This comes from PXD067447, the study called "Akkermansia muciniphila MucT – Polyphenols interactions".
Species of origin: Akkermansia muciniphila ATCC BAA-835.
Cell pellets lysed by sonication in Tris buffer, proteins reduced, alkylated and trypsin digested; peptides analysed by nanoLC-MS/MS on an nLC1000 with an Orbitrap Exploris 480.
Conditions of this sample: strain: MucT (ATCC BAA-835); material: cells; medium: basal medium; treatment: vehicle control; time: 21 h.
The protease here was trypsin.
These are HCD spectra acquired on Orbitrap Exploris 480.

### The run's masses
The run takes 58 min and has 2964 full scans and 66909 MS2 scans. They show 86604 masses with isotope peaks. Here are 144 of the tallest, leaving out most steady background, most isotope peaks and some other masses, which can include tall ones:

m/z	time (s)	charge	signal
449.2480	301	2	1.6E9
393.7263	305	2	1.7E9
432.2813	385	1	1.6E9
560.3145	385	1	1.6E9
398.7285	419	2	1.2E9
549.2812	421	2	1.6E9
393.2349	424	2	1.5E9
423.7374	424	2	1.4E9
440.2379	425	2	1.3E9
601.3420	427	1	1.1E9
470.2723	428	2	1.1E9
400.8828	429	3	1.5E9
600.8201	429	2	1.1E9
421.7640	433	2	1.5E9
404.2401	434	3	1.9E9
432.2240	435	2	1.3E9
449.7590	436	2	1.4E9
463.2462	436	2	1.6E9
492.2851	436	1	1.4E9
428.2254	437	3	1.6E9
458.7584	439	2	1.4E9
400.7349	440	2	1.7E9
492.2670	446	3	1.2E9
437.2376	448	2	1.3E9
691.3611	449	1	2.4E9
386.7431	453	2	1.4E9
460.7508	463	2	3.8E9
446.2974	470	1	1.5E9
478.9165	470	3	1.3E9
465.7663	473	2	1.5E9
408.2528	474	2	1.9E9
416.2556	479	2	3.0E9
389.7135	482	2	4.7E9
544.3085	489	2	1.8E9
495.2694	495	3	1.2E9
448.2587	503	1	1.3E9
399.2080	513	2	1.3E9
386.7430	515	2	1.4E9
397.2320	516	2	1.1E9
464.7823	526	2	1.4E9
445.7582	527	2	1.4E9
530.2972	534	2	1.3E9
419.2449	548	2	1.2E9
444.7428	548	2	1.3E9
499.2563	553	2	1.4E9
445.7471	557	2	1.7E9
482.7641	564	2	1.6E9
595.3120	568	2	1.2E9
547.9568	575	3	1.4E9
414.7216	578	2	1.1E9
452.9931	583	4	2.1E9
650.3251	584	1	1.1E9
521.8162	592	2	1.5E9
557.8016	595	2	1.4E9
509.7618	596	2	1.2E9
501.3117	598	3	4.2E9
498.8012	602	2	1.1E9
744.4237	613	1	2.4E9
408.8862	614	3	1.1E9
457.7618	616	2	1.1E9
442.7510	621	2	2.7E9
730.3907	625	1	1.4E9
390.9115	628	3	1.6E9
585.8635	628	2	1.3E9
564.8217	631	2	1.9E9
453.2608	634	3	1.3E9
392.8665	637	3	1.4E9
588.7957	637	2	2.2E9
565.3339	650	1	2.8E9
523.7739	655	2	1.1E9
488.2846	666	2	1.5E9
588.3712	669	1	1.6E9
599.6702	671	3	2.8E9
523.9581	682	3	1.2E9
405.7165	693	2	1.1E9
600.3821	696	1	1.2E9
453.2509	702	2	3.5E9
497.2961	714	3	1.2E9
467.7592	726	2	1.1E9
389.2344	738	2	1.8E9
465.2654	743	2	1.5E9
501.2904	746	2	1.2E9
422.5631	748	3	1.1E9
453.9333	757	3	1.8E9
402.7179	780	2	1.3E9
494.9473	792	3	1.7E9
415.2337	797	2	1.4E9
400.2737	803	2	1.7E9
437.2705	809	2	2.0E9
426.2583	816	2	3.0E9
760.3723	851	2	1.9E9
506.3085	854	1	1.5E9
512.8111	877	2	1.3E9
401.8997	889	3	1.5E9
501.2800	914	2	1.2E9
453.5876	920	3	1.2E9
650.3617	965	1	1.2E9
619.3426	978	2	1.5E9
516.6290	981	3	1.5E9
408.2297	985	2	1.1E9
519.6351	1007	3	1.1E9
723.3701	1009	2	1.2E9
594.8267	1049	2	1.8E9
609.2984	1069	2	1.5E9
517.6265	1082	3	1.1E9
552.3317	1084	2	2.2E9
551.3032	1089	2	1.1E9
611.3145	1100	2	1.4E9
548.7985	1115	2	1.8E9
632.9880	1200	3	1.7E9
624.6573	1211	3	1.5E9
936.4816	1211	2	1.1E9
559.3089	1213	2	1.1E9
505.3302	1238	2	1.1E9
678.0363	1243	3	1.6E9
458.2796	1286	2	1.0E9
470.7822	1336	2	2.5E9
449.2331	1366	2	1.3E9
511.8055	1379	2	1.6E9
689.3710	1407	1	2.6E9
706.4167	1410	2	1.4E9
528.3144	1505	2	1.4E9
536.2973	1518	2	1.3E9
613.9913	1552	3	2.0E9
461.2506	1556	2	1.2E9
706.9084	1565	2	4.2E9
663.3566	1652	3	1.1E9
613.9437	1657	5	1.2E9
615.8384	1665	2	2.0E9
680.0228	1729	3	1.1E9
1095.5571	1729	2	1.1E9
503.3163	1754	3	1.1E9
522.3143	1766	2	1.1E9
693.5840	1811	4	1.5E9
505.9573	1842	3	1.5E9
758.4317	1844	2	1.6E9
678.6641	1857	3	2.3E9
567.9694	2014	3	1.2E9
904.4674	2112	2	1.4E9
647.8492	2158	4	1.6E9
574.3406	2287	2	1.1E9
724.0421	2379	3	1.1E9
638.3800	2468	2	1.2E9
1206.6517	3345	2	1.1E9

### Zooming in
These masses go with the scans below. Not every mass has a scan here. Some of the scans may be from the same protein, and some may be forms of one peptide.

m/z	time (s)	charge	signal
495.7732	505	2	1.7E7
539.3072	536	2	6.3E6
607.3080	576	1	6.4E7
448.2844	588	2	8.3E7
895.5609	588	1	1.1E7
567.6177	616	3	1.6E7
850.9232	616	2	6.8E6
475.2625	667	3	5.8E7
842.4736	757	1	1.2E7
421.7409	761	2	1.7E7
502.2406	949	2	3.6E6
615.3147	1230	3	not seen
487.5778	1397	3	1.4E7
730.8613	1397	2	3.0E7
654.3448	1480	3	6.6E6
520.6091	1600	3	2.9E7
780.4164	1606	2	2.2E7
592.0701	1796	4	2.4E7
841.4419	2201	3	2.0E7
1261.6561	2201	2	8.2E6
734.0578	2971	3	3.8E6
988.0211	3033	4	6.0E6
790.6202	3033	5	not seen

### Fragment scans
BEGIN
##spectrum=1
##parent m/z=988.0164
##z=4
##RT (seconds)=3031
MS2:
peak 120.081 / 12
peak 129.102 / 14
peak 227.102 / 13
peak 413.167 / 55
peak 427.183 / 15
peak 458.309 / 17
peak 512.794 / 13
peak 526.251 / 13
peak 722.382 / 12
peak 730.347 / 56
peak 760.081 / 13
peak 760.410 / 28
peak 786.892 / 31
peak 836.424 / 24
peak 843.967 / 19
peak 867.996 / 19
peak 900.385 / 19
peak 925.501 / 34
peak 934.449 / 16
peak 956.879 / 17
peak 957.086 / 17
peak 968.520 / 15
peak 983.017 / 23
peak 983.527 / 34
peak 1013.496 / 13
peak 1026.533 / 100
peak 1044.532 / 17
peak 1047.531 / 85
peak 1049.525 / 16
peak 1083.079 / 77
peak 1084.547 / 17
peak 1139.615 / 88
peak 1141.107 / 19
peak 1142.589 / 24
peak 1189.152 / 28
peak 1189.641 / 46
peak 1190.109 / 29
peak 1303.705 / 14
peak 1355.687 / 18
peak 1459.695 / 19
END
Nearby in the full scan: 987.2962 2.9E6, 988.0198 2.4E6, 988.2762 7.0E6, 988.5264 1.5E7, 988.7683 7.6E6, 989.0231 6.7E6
Putative IDs:
* FLERVDACLPEADLVLLSDYGKGLFEGRTAPDVIAR	probable
Matched peaks: y4 = 458.309, y16^2 = 843.967, y17^2 +Y = 925.501, y18^2 +D = 983.017, y19^2 +S = 1026.533, y20^2 +L = 1083.079, y20^3 = 722.382, y21^2 +L = 1139.615, y21^3 = 760.081, y22^2 +V = 1189.152, b8 = 934.449, b9 +L = 1047.531, b13 = 1459.695, b13^2 = 730.347, b14^2 +L = 786.892, b15^2 +V = 836.424, p-H2O^4 = 983.527, PE internal = 227.102, PEAD internal = 413.167, PEADL internal = 526.251, immonium F = 120.081, y21^3 M+1 = 760.410

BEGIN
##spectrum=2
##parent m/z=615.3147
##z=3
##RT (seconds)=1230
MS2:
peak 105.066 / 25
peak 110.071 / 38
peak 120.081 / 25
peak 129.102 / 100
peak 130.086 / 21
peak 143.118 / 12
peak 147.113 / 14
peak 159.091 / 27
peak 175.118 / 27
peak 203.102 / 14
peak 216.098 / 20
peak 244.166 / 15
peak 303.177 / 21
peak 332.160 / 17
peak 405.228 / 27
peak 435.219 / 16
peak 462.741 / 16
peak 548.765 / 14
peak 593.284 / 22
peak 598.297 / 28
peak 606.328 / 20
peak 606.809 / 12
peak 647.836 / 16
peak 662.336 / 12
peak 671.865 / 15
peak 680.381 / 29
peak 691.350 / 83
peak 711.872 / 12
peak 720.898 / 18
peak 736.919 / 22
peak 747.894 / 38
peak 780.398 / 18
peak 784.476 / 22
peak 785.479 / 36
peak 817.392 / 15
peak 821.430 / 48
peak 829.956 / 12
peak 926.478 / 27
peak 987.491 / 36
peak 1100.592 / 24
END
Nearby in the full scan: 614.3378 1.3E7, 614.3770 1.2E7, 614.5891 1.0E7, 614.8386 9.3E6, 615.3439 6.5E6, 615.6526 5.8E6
Putative IDs:
* TTFISVVGDDGHGRQVR	probable
Matched peaks: y1 +R = 175.118, y7^2 = 405.228, y8^2 +D = 462.741, y10^2 +GD = 548.765, y11^2 +V = 598.297, y12^2 +V = 647.836, y13^2 +S = 691.350, y14^2 +I = 747.894, y15^2 +F = 821.430, b2 +TT = 203.102, b3-H2O = 332.160, immonium H = 110.071, immonium F = 120.081

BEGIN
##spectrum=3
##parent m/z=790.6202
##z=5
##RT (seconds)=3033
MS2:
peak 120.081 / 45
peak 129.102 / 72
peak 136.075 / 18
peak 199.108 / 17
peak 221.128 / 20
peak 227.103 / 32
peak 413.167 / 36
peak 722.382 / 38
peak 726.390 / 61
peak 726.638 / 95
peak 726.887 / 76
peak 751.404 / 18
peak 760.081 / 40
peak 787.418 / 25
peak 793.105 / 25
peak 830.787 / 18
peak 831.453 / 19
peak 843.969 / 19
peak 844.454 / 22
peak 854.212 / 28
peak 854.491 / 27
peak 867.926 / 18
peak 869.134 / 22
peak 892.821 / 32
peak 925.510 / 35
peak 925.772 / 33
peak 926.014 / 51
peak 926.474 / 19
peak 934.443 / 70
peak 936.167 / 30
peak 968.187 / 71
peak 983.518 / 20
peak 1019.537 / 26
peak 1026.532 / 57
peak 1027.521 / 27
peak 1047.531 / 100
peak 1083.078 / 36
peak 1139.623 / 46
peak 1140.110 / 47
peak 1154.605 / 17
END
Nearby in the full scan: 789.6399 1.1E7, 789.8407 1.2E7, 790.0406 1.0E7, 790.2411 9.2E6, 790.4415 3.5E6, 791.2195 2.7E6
The same neutral mass as scan 1, in a different charge state and at about the same time. Recurring here: scan 1's b9, y16^2, y17^2, y19^2, y20^2, y20^3, y21^2 and y21^3.
Putative IDs:
* FLERVDACLPEADLVLLSDYGKGLFEGRTAPDVIAR	probable
Matched peaks: y14^2 = 751.404, y16^2 +GK = 843.969, y17^2 +Y = 925.510, y19^2 +SD = 1026.532, y20^2 +L = 1083.078, y20^3 = 722.382, y21^2 +L = 1139.623, y21^3 = 760.081, y22^3 +V = 793.105, y23^3 +L = 830.787, y24^3 +D = 869.134, y25^3 +A = 892.821, y27^3 +PE = 968.187, b8 = 934.443, b9 +L = 1047.531, a9 = 1019.537, PE-CO internal = 199.108, PE internal = 227.103, PEAD internal = 413.167, immonium F = 120.081, immonium Y = 136.075, y17^2 M+1 = 926.014

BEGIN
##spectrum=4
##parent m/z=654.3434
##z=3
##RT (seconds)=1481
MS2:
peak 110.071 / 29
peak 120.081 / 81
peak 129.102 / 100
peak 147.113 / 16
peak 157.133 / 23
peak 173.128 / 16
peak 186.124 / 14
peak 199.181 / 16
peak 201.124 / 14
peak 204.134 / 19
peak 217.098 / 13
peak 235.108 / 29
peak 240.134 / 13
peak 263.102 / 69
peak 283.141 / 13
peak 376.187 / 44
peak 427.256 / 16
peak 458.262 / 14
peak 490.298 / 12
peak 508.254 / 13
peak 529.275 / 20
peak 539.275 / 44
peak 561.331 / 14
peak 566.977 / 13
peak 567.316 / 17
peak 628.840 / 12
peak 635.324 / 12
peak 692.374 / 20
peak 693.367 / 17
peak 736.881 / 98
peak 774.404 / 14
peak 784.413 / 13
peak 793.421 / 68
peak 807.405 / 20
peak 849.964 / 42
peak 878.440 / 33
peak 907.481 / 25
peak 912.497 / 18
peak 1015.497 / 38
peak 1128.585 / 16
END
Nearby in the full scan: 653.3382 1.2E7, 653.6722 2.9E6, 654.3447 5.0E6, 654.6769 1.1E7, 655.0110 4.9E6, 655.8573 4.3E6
Putative IDs:
* FDLLSEKIHADMATGKGK	confident
Matched peaks: y1 +K = 147.113, y2 +G = 204.134, y5 +TGK = 490.298, y6 +A = 561.331, y7 +M = 692.374, y8 +D = 807.405, y9 +A = 878.440, y10 +H = 1015.497, y10^2 = 508.254, y11 +I = 1128.585, y12^2 +K = 628.840, y13^2 +E = 693.367, y14^2 +S = 736.881, y15^2 +L = 793.421, y16^2 +L = 849.964, y16^3 = 566.977, y17^2 +D = 907.481, b2 +FD = 263.102, b3 +L = 376.187, b11^2 = 635.324, y1-H2O = 129.102, y2-H2O = 186.124, y15-H2O^2 = 784.413, a2 = 235.108, LS-CO internal = 173.128, LS internal = 201.124, LSEK internal = 458.262, immonium H = 110.071, immonium F = 120.081, y16^3 M+1 = 567.316

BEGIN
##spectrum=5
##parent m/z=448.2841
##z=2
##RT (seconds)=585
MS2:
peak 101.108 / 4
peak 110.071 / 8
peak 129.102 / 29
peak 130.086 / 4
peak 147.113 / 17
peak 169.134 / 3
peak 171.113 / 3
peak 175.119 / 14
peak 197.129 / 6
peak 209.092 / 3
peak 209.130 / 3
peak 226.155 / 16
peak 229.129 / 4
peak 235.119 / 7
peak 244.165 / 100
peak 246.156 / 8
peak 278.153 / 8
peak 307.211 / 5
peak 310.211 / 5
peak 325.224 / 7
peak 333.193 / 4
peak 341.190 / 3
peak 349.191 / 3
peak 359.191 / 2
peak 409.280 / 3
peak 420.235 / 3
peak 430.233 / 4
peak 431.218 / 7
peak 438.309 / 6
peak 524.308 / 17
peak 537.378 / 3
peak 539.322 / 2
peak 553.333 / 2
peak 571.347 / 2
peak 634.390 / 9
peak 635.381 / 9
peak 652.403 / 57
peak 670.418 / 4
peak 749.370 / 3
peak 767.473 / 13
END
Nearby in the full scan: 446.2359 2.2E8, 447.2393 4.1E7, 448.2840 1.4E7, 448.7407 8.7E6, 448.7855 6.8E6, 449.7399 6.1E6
Putative IDs:
* KPVIVDPK	confident
Matched peaks: y1 +K = 147.113, y2 +P = 244.165, y3 +D = 359.191, y5 +IV = 571.347, y6 +V = 670.418, y7 +P = 767.473, b2 +KP = 226.155, b3 +V = 325.224, b4 +I = 438.309, b5 +V = 537.378, b6 +D = 652.403, y1-H2O = 129.102, y1-NH3 = 130.086, y5-H2O = 553.333, b2-NH3 = 209.130, b3-H2O = 307.211, b6-H2O = 634.390, b6-NH3 = 635.381, a1 = 101.108, PV-CO internal = 169.134, PV internal = 197.129, PVI internal = 310.211, PVIV internal = 409.280, PVIVD internal = 524.308

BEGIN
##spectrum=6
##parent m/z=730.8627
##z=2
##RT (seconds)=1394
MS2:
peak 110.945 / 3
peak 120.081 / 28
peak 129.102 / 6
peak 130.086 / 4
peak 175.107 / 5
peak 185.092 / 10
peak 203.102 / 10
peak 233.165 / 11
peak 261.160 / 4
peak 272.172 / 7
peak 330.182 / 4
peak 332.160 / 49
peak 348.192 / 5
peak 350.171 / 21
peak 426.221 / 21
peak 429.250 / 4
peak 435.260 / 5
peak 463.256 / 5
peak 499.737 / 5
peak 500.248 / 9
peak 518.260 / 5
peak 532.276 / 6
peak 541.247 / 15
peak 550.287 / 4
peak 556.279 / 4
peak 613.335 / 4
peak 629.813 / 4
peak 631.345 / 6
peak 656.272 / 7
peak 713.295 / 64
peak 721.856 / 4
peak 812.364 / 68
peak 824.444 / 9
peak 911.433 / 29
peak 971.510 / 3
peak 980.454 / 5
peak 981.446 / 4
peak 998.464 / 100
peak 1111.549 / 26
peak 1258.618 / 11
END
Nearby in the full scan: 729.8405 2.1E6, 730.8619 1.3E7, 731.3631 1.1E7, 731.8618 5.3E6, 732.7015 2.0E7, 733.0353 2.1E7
Compared with scan 2, this peptide measures about 383.21 Da lighter. The peaks in common include that scan's b2. Shifted by that mass, divided by the ion's charge: that scan's y13^2 to 499.737 (y10^2 here), y14^2 to 556.279 (y11^2 here), y15^2 to 629.813 (y12^2 here).
Putative IDs:
* TTFISVVGDDGHGR	confident
Matched peaks: y4 = 426.221, y5 +D = 541.247, y6 +D = 656.272, y7 +G = 713.295, y8 +V = 812.364, y9 +V = 911.433, y10 +S = 998.464, y10^2 = 499.737, y11 +I = 1111.549, y11^2 = 556.279, y12 +F = 1258.618, y12^2 = 629.813, b2 +TT = 203.102, b3 +F = 350.171, b4 +I = 463.256, b5 +S = 550.287, y10-H2O = 980.454, y10-NH3 = 981.446, b2-H2O = 185.092, b3-H2O = 332.160, b5-H2O = 532.276, b6-H2O = 631.345, a2 = 175.107, a4 = 435.260, p-H2O^2 = 721.856, FI-CO internal = 233.165, FI internal = 261.160, FIS-H2O internal = 330.182, FIS internal = 348.192, immonium F = 120.081

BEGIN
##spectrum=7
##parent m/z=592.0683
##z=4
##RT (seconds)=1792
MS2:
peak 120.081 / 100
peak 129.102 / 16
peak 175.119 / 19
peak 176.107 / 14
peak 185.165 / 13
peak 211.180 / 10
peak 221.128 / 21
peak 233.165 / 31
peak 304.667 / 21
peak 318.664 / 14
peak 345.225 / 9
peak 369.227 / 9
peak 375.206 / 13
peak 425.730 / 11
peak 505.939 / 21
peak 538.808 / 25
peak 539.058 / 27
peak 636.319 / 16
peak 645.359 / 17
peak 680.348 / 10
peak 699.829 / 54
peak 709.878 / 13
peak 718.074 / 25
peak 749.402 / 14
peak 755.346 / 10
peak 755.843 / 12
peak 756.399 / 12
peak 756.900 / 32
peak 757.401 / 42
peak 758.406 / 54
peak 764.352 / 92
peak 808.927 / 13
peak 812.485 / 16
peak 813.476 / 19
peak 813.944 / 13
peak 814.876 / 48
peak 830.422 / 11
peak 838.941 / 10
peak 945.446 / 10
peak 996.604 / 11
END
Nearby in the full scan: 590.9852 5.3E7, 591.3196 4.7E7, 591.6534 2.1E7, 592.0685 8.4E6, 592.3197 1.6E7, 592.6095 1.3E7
Putative IDs:
* HRDNILTPEAAAELAERFRR	probable
Matched peaks: y1 +R = 175.119, y11^2 = 645.359, y12^2 +E = 709.878, y13^2 +P = 758.406, y13^3 = 505.939, y14^2 +T = 808.927, b5 = 636.319, b5^2 = 318.664, b6 +L = 749.402, b6^2 = 375.206, b7^2 +T = 425.730, immonium F = 120.081

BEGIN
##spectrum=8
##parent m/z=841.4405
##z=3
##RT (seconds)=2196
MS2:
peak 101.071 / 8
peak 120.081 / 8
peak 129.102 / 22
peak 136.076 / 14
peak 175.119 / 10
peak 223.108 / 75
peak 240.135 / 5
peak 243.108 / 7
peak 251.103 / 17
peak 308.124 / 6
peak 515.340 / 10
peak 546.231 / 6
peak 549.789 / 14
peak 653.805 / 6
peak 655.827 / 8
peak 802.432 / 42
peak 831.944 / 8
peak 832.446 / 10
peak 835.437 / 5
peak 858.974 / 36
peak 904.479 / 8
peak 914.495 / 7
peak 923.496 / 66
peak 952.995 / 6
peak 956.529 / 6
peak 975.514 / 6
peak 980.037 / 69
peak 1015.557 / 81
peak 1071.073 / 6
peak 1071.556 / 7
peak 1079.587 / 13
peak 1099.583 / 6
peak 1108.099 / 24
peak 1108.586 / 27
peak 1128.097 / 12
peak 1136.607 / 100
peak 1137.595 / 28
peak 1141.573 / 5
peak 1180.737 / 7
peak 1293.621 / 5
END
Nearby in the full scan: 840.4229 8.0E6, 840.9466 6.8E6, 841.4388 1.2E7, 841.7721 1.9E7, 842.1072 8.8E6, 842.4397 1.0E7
Putative IDs:
* SYGGQALELPRLEGFSSTNIINR	confident
Matched peaks: y1 +R = 175.119, y8 = 904.479, y14^2 = 802.432, y15^2 +L = 858.974, y16^2 +E = 923.496, y17^2 +L = 980.037, y18^2 +A = 1015.557, y19^2 +Q = 1079.587, y20^2 +G = 1108.099, y21^2 +G = 1136.607, b2 +SY = 251.103, b3 +G = 308.124, y16-H2O^2 = 914.495, y19-NH3^2 = 1071.073, y20-NH3^2 = 1099.583, y21-NH3^2 = 1128.097, b6-H2O = 546.231, a2 = 223.108, p-H2O^3 = 835.437, GGQ internal = 243.108, immonium Q = 101.071, immonium F = 120.081, immonium Y = 136.076

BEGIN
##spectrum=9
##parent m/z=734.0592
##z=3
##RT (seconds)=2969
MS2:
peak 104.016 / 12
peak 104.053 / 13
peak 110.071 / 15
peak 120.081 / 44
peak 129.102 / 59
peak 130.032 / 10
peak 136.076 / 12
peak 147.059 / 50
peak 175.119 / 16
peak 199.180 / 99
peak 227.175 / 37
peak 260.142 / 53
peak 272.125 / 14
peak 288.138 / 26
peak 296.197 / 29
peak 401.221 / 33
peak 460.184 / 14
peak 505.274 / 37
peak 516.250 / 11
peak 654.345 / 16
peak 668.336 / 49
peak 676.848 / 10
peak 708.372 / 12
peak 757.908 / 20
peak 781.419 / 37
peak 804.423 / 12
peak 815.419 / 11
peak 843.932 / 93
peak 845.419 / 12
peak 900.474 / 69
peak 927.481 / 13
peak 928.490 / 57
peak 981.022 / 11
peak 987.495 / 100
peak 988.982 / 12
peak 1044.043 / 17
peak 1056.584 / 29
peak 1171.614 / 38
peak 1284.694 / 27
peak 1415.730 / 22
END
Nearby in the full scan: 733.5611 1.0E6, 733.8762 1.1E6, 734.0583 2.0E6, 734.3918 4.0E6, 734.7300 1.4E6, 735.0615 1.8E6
Putative IDs:
* ILC[+71.0371]IGDVMLDKFLYGSVSR	probable
Matched peaks: y1 +R = 175.119, y5 = 505.274, y6 +Y = 668.336, y7 +L = 781.419, y8 +F = 928.490, y9 +K = 1056.584, y10 +D = 1171.614, y11 +L = 1284.694, y12 +M = 1415.730, y12^2 = 708.372, y13^2 +V = 757.908, y14^2 +D = 815.419, y15^2 +G = 843.932, y16^2 +I = 900.474, y17^2 +C[+71.0371] = 987.495, y18^2 +L = 1044.043, b2 +IL = 227.175, b3 +C[+71.0371] = 401.221, a2 = 199.180, LC[+71.0371]-CO internal = 260.142, GDV internal = 272.125, LC[+71.0371] internal = 288.138, C[+71.0371]IGD internal = 460.184, immonium M = 104.053, immonium F = 120.081, immonium Y = 136.076

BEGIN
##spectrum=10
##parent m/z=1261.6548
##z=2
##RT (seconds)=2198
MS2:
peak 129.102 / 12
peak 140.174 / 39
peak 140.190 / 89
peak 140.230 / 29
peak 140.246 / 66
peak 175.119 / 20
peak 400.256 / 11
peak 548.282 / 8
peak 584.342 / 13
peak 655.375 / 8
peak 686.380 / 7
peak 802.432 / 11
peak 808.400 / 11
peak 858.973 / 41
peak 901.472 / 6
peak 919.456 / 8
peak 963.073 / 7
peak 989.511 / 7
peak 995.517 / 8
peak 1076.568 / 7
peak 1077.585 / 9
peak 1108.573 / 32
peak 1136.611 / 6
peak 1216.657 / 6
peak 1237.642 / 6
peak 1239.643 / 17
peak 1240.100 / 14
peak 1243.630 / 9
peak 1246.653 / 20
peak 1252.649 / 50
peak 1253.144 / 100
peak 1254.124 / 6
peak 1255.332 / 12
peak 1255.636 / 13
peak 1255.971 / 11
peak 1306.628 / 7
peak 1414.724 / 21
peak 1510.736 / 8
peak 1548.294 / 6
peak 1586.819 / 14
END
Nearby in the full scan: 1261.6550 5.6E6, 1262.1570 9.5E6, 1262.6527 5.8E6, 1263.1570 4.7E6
The same neutral mass as scan 8, at another charge and at about the same time. The peaks in common include that scan's y1, y14^2, y15^2 and y21^2.
Putative IDs:
* SYGGQALELPRLEGFSSTNIINR	possible
Matched peaks: y1 +R = 175.119, y10 = 1108.573, y14^2 = 802.432, y15^2 +L = 858.973, y21^2 = 1136.611, b9 = 919.456, b13 = 1414.724, y14-NH3 = 1586.819, p-H2O^2 = 1252.649, p-NH3^2 = 1253.144

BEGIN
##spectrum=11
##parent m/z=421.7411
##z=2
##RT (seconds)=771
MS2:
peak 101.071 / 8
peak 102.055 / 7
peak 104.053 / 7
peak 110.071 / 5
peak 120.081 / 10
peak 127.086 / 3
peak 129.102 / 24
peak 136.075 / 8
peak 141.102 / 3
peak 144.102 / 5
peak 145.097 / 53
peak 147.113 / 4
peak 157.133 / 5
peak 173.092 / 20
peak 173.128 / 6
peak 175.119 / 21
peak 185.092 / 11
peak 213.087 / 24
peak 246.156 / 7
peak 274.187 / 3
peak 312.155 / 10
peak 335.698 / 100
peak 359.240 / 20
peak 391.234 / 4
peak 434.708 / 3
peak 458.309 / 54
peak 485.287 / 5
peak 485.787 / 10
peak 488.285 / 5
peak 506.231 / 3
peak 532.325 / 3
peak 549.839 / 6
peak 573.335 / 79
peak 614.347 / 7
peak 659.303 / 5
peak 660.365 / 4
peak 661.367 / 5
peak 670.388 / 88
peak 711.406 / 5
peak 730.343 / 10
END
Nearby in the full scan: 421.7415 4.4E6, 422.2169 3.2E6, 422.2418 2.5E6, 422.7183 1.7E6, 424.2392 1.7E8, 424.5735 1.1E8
Putative IDs:
* TAPDVIAR	confident
Matched peaks: y1 +R = 175.119, y2 +A = 246.156, y3 +I = 359.240, y4 +V = 458.309, y5 +D = 573.335, y6 +P = 670.388, y6^2 = 335.698, b2 +TA = 173.092, a2 = 145.097, PD-CO internal = 185.092, PD internal = 213.087, PDV internal = 312.155

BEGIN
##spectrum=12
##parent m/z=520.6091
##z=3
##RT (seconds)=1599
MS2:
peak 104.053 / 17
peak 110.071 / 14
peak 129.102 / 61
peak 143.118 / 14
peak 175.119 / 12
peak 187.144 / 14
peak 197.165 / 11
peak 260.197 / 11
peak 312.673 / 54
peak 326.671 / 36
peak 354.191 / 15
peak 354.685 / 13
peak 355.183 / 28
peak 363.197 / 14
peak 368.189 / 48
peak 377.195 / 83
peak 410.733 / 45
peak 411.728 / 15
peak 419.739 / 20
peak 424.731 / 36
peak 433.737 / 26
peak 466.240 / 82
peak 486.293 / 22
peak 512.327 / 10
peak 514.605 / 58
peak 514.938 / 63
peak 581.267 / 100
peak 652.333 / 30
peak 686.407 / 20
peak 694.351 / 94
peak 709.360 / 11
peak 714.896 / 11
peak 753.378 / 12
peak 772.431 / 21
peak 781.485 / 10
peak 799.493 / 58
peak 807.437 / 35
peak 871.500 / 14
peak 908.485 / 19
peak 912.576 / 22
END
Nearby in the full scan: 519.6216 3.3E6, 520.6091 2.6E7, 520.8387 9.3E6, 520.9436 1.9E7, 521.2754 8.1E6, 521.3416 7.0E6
Putative IDs:
* MNRLHTLIDGFSR	confident
Matched peaks: y1 +R = 175.119, y4 +GFS = 466.240, y5 +D = 581.267, y6 +I = 694.351, y7 +L = 807.437, y8 +T = 908.485, b5 = 652.333, b5^2 = 326.671, b6 +T = 753.378, b6^2 = 377.195, b7^2 +L = 433.737, b6-H2O^2 = 368.189, b7-H2O^2 = 424.731, p-H2O^3 = 514.605, immonium M = 104.053, immonium H = 110.071, p-H2O^3 M+1 = 514.938
Likely co-fragmented peptide: KILSLPELK/2 at m/z 520.84, with y2 = 260.197, y4 = 486.293, y6 = 686.407, b7 = 781.485, y7 = 799.493, y8 = 912.576

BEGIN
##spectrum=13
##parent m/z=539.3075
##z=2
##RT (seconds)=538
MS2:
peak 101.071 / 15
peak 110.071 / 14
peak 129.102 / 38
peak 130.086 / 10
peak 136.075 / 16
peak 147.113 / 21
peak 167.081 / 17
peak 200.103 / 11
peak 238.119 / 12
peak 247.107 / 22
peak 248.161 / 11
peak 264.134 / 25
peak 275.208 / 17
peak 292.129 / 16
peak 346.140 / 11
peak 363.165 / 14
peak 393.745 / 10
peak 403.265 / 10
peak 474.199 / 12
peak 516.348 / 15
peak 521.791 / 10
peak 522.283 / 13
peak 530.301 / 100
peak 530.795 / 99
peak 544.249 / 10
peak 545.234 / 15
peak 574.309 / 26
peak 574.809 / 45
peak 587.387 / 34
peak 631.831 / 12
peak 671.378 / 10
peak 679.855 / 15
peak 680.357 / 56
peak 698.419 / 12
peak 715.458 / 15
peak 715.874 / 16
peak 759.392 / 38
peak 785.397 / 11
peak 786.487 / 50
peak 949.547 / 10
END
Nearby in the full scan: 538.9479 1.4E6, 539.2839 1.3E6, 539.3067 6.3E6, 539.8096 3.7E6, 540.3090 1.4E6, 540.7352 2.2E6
Putative IDs:
* QYAQALQKK	confident
Matched peaks: y1 +K = 147.113, y2 +K = 275.208, y3 +Q = 403.265, y4 +L = 516.348, y5 +A = 587.387, y7 +AQ = 786.487, y7^2 = 393.745, y8 +Y = 949.547, b2 +QY = 292.129, b3 +A = 363.165, y1-H2O = 129.102, y1-NH3 = 130.086, y6-NH3 = 698.419, b3-NH3 = 346.140, b4-NH3 = 474.199, b5-H2O = 544.249, b5-NH3 = 545.234, b7-H2O = 785.397, a1 = 101.071, a2 = 264.134, p-H2O^2 = 530.301, p-NH3^2 = 530.795, AQ internal = 200.103, immonium Y = 136.075

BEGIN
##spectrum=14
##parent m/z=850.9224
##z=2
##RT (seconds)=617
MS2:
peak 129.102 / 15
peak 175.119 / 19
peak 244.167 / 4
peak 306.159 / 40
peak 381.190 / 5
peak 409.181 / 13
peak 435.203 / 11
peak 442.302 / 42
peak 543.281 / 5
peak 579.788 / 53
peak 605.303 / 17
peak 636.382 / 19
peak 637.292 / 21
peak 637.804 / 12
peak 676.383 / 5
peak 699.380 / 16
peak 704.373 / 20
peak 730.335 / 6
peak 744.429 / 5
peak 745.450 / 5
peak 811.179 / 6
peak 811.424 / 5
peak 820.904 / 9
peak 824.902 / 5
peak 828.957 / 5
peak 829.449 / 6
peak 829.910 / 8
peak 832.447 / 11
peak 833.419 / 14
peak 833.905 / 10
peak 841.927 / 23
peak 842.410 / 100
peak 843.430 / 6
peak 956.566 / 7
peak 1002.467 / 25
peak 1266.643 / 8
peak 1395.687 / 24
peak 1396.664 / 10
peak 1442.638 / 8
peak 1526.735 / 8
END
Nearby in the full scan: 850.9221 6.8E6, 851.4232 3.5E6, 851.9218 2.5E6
Putative IDs:
* LKGEDRPINNEEMR	confident
Matched peaks: y1 +R = 175.119, y2 +M = 306.159, y3 +E = 435.203, y8 = 1002.467, y9^2 +R = 579.788, y12^2 +GED = 730.335, b5 = 543.281, b6 +R = 699.380, b11 = 1266.643, b12 +E = 1395.687, b13 +M = 1526.735, y12-NH3 = 1442.638, p-NH3^2 = 842.410

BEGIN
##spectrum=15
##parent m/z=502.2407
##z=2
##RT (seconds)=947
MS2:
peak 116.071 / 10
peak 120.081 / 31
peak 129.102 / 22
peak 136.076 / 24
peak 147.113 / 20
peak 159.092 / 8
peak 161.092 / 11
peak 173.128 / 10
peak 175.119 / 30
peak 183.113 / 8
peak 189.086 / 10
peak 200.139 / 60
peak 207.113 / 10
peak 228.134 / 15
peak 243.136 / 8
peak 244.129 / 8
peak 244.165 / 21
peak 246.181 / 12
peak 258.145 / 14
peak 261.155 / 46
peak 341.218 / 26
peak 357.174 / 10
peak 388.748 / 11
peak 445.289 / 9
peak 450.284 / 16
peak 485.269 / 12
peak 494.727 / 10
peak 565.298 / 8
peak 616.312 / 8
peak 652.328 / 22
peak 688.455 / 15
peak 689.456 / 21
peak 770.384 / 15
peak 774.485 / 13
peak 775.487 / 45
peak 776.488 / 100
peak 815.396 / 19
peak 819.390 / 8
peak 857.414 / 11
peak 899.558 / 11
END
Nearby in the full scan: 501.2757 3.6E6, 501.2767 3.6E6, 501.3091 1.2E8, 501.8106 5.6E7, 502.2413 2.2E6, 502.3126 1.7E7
Putative IDs:
* STYSSSFPK	confident
Matched peaks: y1 +K = 147.113, y2 +P = 244.165, y5 +SSF = 565.298, y6 +S = 652.328, y7 +Y = 815.396, b2 +ST = 189.086, y1-H2O = 129.102, a2 = 161.092, immonium F = 120.081, immonium Y = 136.076

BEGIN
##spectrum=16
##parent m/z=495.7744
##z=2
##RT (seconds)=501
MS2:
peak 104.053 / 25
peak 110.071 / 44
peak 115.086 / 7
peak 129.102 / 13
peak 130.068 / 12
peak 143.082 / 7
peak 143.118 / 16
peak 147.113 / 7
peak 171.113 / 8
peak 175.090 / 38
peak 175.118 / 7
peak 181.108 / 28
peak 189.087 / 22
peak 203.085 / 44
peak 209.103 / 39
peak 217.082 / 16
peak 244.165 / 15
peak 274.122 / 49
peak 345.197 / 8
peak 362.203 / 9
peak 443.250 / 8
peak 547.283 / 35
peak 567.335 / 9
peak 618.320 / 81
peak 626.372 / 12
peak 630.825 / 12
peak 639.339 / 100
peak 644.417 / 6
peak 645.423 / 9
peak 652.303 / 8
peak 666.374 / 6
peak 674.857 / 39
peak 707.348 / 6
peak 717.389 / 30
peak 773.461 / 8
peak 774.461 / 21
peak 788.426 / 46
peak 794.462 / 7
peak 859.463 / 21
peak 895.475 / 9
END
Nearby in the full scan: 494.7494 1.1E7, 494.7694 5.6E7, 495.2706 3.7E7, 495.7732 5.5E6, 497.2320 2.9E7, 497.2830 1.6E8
Putative IDs: no confident match

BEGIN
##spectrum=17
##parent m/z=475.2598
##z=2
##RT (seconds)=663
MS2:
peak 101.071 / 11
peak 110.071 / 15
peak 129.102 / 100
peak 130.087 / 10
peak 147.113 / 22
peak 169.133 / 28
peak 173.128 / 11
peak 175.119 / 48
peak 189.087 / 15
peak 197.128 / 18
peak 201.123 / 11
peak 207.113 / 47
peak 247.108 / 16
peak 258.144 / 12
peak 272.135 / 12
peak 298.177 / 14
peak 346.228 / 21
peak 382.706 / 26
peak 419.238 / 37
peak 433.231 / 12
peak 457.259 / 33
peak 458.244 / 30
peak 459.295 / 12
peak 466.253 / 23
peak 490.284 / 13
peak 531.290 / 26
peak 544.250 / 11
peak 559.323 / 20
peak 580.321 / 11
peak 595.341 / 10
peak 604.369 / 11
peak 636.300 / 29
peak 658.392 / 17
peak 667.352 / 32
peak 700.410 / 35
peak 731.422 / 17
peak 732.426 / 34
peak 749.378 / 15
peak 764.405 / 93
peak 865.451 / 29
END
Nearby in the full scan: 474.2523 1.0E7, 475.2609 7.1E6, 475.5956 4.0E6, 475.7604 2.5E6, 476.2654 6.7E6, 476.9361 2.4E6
Relative to scan 13, this peptide measures about 128.10 Da lighter. The peaks in common include scan 13's y1. Shifted by that mass: scan 13's y5 to 459.295 (y4 here), y7 to 658.392 (y6 here).
Putative IDs:
* QYAQALQK	probable
Matched peaks: y1 +K = 147.113, y4 +ALQ = 459.295, y6 +AQ = 658.392, y1-H2O = 129.102, y1-NH3 = 130.087, y2-NH3 = 258.144, b5-H2O = 544.250, a1 = 101.071, p-H2O^2 = 466.253
Likely co-fragmented peptide: SFKPVTPSNRYK/3 at m/z 475.26, with b5 = 559.323, y4 = 580.321, y5 = 667.352, y6 = 764.405, y7 = 865.451

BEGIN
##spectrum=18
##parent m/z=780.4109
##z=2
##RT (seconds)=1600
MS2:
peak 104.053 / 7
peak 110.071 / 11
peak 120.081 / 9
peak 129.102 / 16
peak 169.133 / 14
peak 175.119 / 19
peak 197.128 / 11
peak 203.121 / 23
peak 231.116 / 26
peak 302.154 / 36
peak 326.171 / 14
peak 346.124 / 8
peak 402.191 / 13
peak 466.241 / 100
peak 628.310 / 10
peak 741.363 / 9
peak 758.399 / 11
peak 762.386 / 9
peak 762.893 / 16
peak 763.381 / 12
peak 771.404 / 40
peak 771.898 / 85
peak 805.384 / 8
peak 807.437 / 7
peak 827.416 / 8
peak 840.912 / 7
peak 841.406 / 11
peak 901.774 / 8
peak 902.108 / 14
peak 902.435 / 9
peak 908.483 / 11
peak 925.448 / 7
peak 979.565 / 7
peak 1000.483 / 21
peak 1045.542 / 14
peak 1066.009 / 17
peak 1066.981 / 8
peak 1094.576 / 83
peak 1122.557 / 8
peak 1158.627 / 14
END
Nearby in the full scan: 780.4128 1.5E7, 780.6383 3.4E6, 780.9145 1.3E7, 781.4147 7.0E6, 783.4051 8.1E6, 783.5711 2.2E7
Same neutral mass as scan 12, at another charge and at about the same time. Shared peaks include that scan's y1, y4, y7 and y8.
Putative IDs:
* MNRLHTLIDGFSR	confident
Matched peaks: y1 +R = 175.119, y4 +GFS = 466.241, y7 +LID = 807.437, y8 +T = 908.483, y9 +H = 1045.542, y10 +L = 1158.627, b3 +MNR = 402.191, b9 = 1094.576, p-H2O^2 = 771.404, p-NH3^2 = 771.898, immonium M = 104.053, immonium H = 110.071, immonium F = 120.081

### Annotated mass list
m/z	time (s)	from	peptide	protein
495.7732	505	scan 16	unknown	-
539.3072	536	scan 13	QYAQALQKK	UvrB/UvrC protein (B2UPG5)
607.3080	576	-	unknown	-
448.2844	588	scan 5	KPVIVDPK	hldE
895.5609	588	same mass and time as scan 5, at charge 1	KPVIVDPK	hldE
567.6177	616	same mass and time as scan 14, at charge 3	LKGEDRPINNEEMR	hldE
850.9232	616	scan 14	LKGEDRPINNEEMR	hldE
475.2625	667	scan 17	QYAQALQK	UvrB/UvrC protein (B2UPG5)
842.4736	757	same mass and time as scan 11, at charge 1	TAPDVIAR	hldE
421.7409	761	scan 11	TAPDVIAR	hldE
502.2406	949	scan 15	STYSSSFPK	UvrB/UvrC protein (B2UPG5)
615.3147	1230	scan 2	TTFISVVGDDGHGRQVR	hldE
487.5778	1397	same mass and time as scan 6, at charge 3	TTFISVVGDDGHGR	hldE
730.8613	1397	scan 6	TTFISVVGDDGHGR	hldE
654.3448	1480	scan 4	FDLLSEKIHADMATGKGK	UvrB/UvrC protein (B2UPG5)
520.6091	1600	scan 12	MNRLHTLIDGFSR	hldE
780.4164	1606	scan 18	MNRLHTLIDGFSR	hldE
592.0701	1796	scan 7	HRDNILTPEAAAELAERFRR	hldE
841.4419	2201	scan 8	SYGGQALELPRLEGFSSTNIINR	hldE
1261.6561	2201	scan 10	SYGGQALELPRLEGFSSTNIINR (uncertain)	hldE, if the peptide is right
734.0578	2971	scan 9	ILC[+71.0371]IGDVMLDKFLYGSVSR	hldE
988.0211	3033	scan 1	FLERVDACLPEADLVLLSDYGKGLFEGRTAPDVIAR	hldE
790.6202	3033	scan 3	FLERVDACLPEADLVLLSDYGKGLFEGRTAPDVIAR	hldE

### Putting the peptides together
- Scans 1, 2, 3, 5, 6, 7, 8, 9, 11, 12, 14 and 18: 10 peptides of Bifunctional protein HldE (hldE, B2UNE1). These scans cover residues 1-13, 16-34, 70-86, 138-173, 179-186, 339-358, 404-417 and 468-490 of its 496 residues. Scan 10 may belong here too.
- Scans 4, 13, 15 and 17: 4 peptides of UvrB/UvrC protein (Amuc_0605, B2UPG5). These scans cover residues 161-187 and 191-199 of its 313 residues.